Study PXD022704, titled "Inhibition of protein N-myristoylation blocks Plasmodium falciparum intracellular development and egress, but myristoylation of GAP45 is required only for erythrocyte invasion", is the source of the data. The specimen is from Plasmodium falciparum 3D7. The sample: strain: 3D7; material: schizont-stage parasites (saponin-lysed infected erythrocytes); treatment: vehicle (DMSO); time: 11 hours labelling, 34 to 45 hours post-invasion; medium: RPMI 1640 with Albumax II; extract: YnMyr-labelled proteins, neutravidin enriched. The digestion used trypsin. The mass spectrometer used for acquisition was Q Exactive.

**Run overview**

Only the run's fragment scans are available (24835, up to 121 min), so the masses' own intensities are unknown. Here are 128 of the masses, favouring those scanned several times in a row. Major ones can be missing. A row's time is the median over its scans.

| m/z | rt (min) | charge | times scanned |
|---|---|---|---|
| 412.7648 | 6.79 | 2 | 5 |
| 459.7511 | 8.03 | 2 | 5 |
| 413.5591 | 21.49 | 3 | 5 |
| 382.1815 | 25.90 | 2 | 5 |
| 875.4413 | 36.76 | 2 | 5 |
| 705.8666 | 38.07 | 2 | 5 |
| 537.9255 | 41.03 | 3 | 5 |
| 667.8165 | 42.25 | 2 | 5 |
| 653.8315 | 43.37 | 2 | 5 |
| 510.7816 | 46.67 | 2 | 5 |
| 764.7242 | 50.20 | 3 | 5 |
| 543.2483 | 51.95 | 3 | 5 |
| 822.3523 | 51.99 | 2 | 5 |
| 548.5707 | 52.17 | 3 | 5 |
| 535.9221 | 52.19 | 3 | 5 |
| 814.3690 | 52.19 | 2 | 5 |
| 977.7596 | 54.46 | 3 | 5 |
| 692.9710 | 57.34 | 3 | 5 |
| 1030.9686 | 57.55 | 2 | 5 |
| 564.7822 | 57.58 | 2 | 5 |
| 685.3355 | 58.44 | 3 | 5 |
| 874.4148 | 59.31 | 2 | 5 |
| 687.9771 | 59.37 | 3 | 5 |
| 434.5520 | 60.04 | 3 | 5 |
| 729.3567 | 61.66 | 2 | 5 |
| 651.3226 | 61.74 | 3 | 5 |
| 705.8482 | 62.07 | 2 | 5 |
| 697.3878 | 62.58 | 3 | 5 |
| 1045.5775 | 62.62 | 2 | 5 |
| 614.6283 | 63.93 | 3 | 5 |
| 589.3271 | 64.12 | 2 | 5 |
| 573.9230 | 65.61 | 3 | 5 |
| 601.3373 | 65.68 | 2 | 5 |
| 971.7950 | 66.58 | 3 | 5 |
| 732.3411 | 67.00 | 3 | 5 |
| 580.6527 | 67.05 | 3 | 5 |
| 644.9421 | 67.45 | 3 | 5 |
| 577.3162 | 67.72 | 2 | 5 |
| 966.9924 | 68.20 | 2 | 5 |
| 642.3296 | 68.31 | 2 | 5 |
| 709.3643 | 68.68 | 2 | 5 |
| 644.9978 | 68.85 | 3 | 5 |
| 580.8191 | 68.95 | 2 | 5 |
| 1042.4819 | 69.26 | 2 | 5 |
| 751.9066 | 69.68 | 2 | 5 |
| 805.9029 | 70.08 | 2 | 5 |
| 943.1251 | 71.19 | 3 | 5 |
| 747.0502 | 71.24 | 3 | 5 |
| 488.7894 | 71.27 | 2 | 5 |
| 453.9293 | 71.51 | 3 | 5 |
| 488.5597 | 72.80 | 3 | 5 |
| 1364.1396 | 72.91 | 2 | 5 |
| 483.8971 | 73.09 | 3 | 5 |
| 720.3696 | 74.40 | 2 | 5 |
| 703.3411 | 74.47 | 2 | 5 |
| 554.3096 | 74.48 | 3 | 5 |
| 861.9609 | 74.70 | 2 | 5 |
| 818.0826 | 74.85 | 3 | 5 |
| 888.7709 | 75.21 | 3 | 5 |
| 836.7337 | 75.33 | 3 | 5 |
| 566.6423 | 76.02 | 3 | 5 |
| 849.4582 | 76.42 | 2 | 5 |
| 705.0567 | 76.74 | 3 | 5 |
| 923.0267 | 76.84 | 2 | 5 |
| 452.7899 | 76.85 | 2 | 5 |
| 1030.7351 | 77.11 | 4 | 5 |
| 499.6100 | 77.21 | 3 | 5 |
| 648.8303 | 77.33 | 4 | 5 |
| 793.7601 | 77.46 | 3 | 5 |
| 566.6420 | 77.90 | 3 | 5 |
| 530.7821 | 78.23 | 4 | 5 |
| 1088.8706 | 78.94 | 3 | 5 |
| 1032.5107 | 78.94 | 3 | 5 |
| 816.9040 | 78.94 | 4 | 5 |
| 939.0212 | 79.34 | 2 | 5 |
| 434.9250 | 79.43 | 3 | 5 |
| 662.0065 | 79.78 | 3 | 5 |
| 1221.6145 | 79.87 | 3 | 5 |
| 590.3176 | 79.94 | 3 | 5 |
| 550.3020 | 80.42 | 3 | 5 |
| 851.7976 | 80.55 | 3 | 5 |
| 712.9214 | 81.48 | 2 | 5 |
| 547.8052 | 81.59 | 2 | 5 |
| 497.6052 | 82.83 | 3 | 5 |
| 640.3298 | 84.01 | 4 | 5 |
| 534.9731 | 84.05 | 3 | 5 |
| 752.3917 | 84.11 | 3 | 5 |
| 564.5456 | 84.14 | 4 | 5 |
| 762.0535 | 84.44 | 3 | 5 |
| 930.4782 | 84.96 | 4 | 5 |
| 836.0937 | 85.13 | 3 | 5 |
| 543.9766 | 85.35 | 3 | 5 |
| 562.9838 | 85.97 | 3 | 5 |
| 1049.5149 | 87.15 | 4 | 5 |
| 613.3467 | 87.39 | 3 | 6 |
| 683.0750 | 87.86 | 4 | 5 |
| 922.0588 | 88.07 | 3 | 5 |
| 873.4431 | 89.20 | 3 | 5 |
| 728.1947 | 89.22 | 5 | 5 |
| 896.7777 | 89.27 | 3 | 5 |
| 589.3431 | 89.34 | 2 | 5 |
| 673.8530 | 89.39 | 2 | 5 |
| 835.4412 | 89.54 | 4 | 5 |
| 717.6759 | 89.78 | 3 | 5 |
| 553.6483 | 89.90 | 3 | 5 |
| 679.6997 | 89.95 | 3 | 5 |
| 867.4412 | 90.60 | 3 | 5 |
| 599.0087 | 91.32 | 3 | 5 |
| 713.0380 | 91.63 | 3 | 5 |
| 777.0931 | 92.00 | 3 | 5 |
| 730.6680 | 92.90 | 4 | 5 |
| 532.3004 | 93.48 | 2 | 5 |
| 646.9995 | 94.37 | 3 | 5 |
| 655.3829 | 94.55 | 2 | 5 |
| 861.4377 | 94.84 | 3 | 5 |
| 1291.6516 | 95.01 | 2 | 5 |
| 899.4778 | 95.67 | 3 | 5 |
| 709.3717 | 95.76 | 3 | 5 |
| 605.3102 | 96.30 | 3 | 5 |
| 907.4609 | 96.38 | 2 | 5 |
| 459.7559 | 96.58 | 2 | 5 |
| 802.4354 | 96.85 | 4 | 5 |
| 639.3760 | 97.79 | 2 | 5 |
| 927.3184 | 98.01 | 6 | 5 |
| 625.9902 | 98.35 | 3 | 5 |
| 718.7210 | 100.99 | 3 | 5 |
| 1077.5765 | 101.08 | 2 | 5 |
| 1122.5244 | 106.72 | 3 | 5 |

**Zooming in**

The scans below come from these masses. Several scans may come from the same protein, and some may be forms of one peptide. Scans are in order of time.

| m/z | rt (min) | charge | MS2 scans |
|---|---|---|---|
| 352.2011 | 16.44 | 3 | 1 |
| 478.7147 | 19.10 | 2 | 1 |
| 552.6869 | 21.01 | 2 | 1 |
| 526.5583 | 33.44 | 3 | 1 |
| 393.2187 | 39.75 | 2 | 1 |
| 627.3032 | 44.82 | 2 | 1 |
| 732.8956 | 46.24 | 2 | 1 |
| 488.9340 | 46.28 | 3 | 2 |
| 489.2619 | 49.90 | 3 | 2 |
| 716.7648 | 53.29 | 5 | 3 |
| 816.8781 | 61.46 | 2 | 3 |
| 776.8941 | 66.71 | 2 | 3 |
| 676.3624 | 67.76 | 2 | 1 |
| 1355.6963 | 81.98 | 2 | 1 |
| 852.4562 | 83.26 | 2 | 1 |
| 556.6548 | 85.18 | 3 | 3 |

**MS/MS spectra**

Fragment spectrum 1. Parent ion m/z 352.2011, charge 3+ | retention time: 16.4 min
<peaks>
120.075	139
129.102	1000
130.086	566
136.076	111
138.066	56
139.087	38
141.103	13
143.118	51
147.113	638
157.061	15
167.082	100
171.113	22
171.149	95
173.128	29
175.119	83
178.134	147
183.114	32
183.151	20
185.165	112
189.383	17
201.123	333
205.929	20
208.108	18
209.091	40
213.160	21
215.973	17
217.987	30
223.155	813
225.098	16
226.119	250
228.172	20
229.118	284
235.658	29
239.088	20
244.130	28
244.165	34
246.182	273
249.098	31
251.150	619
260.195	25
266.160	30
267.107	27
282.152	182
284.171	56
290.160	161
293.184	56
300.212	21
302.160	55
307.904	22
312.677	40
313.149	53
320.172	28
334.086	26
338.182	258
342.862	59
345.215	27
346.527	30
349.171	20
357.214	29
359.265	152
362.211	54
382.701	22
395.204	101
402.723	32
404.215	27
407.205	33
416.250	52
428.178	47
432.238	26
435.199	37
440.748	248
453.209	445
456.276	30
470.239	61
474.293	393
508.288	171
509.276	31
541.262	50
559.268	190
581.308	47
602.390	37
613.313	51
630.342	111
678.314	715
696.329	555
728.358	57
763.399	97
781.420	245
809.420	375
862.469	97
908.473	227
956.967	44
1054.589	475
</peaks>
Best match: HISDKDLVK
Reliability: firm
Peaks accounted for: y1-H2O (129.10) | a2 (223.16) | b6-H2O (678.31) | y1 (147.11) | b2 (251.15) | y1-NH3 (130.09) | b6 (696.33) | precursor (1054.59) | b4 (453.21) | y4 (474.29) | b7 (809.42) | int. IS (201.12) | int. DL (229.12) | y2 (246.18) | b3 (338.18) | a7 (781.42) | b8 (908.47) | b5-H2O++ (282.15) | y3 (359.27) | int. LV-CO (185.17) | y5-NH3++ (293.18) | b5 (581.31) | b4-H2O (435.20) | y5 (602.39) | int. IS-H2O (183.11) | y7++ (402.72) | y4-H2O (456.28) | precursor-NH3+++ (346.53) | int. KDL (357.21) | int. IS-CO (173.13) | b3-H2O (320.17) | int. DK (244.13) | int. LV (213.16) | y2-H2O (228.17)

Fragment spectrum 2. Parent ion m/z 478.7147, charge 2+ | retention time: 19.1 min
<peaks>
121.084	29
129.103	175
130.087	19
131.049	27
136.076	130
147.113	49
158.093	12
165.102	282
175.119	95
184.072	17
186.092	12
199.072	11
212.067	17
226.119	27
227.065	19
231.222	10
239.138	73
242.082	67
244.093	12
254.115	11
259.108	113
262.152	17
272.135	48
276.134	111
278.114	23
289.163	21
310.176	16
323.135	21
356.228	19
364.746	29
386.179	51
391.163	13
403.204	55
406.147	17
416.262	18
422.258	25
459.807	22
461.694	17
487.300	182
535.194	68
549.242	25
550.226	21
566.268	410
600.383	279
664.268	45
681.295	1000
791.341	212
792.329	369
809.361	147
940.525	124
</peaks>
Best match: FQDYNNR
Reliability: firm
Peaks accounted for: y5 (681.30) | y4 (566.27) | y6-NH3 (792.33) | y6-H2O (791.34) | y6 (809.36) | imm. Y (136.08) | b2-NH3 (259.11) | b2 (276.13) | y1 (175.12) | y3 (403.20) | y3-NH3 (386.18) | y2-NH3 (272.14) | y5-NH3 (664.27) | y4-NH3 (549.24) | int. YN (278.11) | y2 (289.16) | b3 (391.16) | y1-NH3 (158.09) | int. QD (244.09)

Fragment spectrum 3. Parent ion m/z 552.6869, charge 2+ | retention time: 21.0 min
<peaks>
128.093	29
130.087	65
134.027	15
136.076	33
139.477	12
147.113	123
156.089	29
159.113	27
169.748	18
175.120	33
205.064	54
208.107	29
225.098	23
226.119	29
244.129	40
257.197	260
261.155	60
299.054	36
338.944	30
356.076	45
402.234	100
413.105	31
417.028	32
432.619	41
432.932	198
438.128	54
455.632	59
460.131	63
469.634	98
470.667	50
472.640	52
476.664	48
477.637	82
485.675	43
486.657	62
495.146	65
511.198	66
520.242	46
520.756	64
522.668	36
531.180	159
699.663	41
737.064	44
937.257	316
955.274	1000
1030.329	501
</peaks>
Best match: none found

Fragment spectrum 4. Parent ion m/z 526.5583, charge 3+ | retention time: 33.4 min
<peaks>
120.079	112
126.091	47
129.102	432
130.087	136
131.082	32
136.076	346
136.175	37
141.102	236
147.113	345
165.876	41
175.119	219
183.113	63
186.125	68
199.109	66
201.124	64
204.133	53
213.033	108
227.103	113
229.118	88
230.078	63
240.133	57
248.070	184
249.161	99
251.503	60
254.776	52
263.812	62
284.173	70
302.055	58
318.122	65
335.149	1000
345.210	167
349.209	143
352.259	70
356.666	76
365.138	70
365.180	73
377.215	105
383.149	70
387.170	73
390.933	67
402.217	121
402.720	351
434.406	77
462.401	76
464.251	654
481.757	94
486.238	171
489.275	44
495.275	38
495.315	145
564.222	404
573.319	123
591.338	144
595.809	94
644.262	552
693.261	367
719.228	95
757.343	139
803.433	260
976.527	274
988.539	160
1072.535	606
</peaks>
Best match: NMHFNLQENDC[+57.0215]R
Reliability: firm
Peaks accounted for: y2 (335.15) | b5 (644.26) | y4 (564.22) | y5 (693.26) | y1 (175.12) | b6 (757.34) | imm. F (120.08) | b3 (383.15) | b3-H2O (365.14) | y2-NH3 (318.12)

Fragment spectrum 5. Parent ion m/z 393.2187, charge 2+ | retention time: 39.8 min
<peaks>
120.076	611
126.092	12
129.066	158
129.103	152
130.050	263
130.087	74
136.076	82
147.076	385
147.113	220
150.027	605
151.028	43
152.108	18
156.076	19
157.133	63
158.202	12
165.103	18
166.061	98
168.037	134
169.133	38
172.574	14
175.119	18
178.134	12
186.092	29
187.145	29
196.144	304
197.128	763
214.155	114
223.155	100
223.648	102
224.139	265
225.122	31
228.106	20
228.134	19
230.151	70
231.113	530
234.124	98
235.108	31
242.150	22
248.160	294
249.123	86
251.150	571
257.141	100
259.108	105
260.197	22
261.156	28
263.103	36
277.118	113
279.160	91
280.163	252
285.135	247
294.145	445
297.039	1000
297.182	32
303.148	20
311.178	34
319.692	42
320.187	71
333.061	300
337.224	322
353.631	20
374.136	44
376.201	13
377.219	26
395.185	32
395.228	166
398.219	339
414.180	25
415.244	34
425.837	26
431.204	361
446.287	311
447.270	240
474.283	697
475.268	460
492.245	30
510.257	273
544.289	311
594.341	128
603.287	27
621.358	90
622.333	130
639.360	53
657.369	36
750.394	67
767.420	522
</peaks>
Best match: unidentified

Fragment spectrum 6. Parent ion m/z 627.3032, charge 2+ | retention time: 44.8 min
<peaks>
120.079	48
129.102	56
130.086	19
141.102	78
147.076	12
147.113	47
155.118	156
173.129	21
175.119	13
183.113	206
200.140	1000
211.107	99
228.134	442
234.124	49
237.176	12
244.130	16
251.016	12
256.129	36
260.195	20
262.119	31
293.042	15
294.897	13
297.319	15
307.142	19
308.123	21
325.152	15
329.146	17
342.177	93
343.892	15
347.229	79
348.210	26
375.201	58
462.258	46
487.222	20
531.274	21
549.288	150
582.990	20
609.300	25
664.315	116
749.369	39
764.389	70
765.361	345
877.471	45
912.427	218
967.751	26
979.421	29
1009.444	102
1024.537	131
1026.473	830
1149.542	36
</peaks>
Best match: NINFTDSDSLK
Reliability: firm
Peaks accounted for: a2 (200.14) | y9 (1026.47) | b2 (228.13) | y7 (765.36) | y8 (912.43) | y5 (549.29) | y6 (664.32) | y9-NH3 (1009.44) | b2-NH3 (211.11) | b3 (342.18) | y3 (347.23) | int. INF (375.20) | y1-H2O (129.10) | int. NF-CO (234.12) | imm. F (120.08) | y1 (147.11) | y4 (462.26) | int. NF (262.12) | y5-H2O (531.27) | y2 (260.20) | y1-NH3 (130.09) | b3-NH3 (325.15)

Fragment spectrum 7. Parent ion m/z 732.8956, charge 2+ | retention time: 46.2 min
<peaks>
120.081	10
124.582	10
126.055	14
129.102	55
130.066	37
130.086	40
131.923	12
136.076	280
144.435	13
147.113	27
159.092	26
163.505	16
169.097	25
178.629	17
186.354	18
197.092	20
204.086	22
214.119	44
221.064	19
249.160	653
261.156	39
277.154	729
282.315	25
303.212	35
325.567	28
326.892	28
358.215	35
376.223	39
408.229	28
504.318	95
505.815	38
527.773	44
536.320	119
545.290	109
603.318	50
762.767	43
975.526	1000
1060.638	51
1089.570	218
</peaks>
Best match: YLVNPLNDKFNK
Reliability: firm
Peaks accounted for: y8 (975.53) | b2 (277.15) | a2 (249.16) | imm. Y (136.08) | y9 (1089.57) | y4 (536.32) | y9++ (545.29) | y1-H2O (129.10) | int. VN (214.12) | y1-NH3 (130.09) | y2 (261.16) | b3 (376.22) | b3-H2O (358.22) | y3 (408.23) | y1 (147.11) | imm. F (120.08)

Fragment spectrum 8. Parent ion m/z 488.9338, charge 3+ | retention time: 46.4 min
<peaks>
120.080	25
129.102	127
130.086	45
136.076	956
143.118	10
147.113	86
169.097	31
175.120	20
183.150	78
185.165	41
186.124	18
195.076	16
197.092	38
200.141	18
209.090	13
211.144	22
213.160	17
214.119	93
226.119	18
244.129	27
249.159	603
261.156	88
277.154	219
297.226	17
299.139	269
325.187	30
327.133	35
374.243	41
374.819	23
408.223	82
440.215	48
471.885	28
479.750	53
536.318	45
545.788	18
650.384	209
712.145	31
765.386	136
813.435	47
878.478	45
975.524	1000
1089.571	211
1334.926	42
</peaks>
Same neutral mass as scan 7, at another charge and at about the same time. Shared peaks include that scan's b2, y1, y2, y3, y4, y8 and y9.
Best match: YLVNPLNDKFNK
Reliability: firm
Peaks accounted for: y8 (975.52) | imm. Y (136.08) | a2 (249.16) | b2 (277.15) | y9 (1089.57) | y6 (765.39) | y1-H2O (129.10) | int. VN (214.12) | y2 (261.16) | y1 (147.11) | y3 (408.22) | int. PL-CO (183.15) | y8-NH3++ (479.75) | int. PLND (440.22) | y4 (536.32) | y1-NH3 (130.09) | y7 (878.48) | int. LV-CO (185.17) | int. NPL (325.19) | y2-NH3 (244.13) | imm. F (120.08) | int. PL (211.14) | int. VN-CO (186.12) | int. LV (213.16)

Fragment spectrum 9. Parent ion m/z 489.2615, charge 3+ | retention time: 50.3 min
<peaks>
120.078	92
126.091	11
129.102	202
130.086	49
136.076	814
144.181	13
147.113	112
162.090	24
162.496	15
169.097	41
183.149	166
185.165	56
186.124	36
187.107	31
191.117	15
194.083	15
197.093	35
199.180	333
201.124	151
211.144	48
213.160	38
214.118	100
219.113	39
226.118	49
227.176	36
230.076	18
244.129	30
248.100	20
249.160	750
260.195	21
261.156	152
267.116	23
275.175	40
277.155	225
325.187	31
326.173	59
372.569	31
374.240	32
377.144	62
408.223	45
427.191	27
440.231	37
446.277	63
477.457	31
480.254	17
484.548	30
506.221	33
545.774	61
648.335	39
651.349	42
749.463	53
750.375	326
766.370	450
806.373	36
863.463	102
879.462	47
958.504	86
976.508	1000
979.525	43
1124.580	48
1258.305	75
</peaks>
Against scan 8, this peptide measures about 0.98 Da heavier. The peaks in common include scan 8's b2, y1, y2 and y3. Moved by the same mass: that scan's y6 to 766.37, y7 to 879.46, y8 to 976.51.
Best match: YLVNPLN[+0.9840]DKFNK
Reliability: firm
Peaks accounted for: y8 (976.51) | imm. Y (136.08) | a2 (249.16) | y6 (766.37) | b2 (277.16) | y1-H2O (129.10) | int. PL-CO (183.15) | y2 (261.16) | y1 (147.11) | int. VN (214.12) | y8-H2O (958.50) | y9++ (545.77) | y5++ (326.17) | int. LV-CO (185.17) | y1-NH3 (130.09) | int. PL (211.14) | y7 (879.46) | y3 (408.22) | y5 (651.35) | int. LV (213.16) | y7++ (440.23) | int. VN-CO (186.12) | int. N[+0.9840]DKF (506.22) | int. NPL (325.19) | y2-NH3 (244.13)

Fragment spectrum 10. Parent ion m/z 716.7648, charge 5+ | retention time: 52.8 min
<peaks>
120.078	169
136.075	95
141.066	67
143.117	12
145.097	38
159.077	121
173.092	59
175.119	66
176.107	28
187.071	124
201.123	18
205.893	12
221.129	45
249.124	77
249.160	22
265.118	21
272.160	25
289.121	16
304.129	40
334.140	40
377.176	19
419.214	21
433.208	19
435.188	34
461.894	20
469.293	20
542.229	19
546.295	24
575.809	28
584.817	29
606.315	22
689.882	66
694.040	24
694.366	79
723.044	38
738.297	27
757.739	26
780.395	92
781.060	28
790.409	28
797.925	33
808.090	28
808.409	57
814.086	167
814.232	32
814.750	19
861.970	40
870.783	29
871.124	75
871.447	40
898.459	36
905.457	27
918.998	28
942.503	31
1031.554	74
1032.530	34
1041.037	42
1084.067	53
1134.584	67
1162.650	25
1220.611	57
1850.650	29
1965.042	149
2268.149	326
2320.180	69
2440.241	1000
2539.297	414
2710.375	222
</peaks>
Best match: not identified

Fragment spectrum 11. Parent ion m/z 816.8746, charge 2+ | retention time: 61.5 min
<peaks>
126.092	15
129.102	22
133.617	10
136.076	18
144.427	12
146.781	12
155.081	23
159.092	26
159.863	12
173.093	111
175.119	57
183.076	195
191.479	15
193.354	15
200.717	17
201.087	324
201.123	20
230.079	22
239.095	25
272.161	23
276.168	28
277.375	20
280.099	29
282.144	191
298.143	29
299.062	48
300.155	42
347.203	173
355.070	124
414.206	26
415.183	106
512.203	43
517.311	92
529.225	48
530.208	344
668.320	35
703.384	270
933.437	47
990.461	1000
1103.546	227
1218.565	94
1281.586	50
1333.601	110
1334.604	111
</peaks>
Best match: no peptide assigned

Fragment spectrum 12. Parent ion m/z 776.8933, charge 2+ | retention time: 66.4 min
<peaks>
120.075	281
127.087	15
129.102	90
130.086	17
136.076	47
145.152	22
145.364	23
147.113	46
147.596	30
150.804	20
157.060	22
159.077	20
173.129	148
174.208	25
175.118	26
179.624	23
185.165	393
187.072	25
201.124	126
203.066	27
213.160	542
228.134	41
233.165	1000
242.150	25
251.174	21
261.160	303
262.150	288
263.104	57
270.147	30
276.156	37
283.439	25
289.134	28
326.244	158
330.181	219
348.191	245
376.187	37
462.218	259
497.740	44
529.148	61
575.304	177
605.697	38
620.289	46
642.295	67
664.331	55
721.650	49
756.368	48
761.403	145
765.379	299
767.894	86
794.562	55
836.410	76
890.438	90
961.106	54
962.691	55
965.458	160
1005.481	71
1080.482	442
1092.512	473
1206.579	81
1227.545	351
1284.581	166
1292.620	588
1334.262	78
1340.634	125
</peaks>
Best match: none found

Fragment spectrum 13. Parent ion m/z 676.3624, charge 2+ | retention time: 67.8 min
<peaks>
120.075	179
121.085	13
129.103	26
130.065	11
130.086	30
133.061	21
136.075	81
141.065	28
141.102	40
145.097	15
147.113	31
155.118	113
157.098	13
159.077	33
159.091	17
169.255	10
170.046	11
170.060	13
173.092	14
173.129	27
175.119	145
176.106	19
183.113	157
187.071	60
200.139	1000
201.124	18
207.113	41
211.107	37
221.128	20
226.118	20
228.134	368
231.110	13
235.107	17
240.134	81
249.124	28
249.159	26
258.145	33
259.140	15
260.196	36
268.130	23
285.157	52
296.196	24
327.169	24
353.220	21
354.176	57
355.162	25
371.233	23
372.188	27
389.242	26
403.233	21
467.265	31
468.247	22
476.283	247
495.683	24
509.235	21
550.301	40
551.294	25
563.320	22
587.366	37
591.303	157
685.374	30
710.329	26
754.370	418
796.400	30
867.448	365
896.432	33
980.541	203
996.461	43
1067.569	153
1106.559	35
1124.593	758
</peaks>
Best match: NIGSLLYDTVTR
Reliability: firm
Peaks accounted for: a2 (200.14) | y10 (1124.59) | y6 (754.37) | b2 (228.13) | y4 (476.28) | y8 (980.54) | int. SL-H2O (183.11) | y5 (591.30) | y9 (1067.57) | y1 (175.12) | imm. Y (136.08) | int. IGS-H2O (240.13) | b4-H2O (354.18) | b3 (285.16) | b2-NH3 (211.11) | int. IGS (258.15) | b5-H2O (467.27) | b4 (372.19) | int. SL-CO (173.13) | b4-NH3 (355.16) | b3-NH3 (268.13) | b5-NH3 (468.25) | int. SL (201.12) | y2-NH3 (259.14)

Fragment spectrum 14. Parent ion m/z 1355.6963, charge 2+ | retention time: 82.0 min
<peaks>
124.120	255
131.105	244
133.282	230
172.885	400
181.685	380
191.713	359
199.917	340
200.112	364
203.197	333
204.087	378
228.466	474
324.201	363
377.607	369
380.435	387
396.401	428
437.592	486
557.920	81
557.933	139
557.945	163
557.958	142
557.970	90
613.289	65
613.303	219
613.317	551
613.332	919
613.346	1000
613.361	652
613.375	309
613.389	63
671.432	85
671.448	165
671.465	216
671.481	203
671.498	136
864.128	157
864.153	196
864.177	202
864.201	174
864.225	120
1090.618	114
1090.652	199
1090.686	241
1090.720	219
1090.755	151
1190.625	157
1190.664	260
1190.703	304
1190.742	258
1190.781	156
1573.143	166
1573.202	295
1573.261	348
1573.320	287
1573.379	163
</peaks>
Best match: not identified

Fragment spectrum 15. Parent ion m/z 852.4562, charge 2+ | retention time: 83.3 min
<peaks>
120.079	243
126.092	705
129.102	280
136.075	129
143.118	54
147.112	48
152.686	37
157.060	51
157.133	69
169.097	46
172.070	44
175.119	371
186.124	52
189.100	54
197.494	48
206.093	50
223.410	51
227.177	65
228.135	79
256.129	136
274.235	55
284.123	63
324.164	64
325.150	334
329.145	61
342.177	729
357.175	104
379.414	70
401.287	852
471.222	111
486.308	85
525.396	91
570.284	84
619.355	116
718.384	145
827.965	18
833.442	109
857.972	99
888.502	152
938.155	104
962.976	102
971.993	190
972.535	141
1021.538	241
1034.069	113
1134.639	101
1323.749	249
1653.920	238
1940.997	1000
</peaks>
Best match: no peptide assigned

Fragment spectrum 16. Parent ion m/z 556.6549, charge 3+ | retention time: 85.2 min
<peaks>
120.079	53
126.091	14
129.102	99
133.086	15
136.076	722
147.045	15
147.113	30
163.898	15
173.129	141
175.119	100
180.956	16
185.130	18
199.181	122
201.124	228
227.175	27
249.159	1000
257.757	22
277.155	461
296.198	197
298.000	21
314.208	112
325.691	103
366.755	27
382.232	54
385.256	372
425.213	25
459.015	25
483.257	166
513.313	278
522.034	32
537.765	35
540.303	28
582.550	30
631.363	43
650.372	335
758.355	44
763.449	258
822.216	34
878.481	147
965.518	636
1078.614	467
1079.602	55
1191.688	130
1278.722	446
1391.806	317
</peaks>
Best match: YLISLISDLHQPLR
Reliability: firm
Peaks accounted for: a2 (249.16) | imm. Y (136.08) | y8 (965.52) | y9 (1078.61) | b2 (277.16) | y11 (1278.72) | y3 (385.26) | y5 (650.37) | y12 (1391.81) | y4 (513.31) | y6 (763.45) | int. IS (201.12) | int. LIS-H2O (296.20) | y8++ (483.26) | y7 (878.48) | int. IS-CO (173.13) | y10 (1191.69) | int. LI-CO (199.18) | int. LIS (314.21) | y5++ (325.69) | y1 (175.12) | y6++ (382.23) | int. LI (227.18)

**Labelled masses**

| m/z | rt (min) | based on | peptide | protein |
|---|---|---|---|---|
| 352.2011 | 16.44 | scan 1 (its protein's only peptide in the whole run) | HISDKDLVK | Cytochrome c oxidase subunit ApiCOX18, putative (Q8I3N1) (rests on one peptide) |
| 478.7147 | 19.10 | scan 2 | FQDYNNR | Uncharacterized protein (A0A5K1K8Z2) |
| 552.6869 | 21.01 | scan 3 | unknown | - |
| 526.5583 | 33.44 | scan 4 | NMHFNLQENDC[+57.0215]R | Plasma membrane protein 1, putative (C0H524) |
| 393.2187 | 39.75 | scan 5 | unknown | - |
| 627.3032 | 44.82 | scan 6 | NINFTDSDSLK | Plasma membrane protein 1, putative (C0H524) |
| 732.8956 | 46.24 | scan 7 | YLVNPLNDKFNK | Uncharacterized protein (Q8IIJ4) |
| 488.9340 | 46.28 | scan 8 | YLVNPLNDKFNK | Uncharacterized protein (Q8IIJ4) |
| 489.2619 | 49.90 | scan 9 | YLVNPLN[+0.9840]DKFNK | Uncharacterized protein (Q8IIJ4) |
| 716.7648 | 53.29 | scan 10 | unknown | - |
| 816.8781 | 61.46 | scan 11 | unknown | - |
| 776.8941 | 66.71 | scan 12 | unknown | - |
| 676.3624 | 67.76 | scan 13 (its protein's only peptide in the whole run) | NIGSLLYDTVTR | CRA domain-containing protein, putative (Q8IBD0) (rests on one peptide) |
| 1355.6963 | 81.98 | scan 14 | unknown | - |
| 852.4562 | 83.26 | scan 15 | unknown | - |
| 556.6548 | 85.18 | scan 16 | YLISLISDLHQPLR | Plasma membrane protein 1, putative (C0H524) |

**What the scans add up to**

- Scans 4, 6 and 16: 3 peptides of Plasma membrane protein 1, putative (PF3D7_0908000, C0H524). These scans cover residues 97-108 and 164-188 of its 416 residues.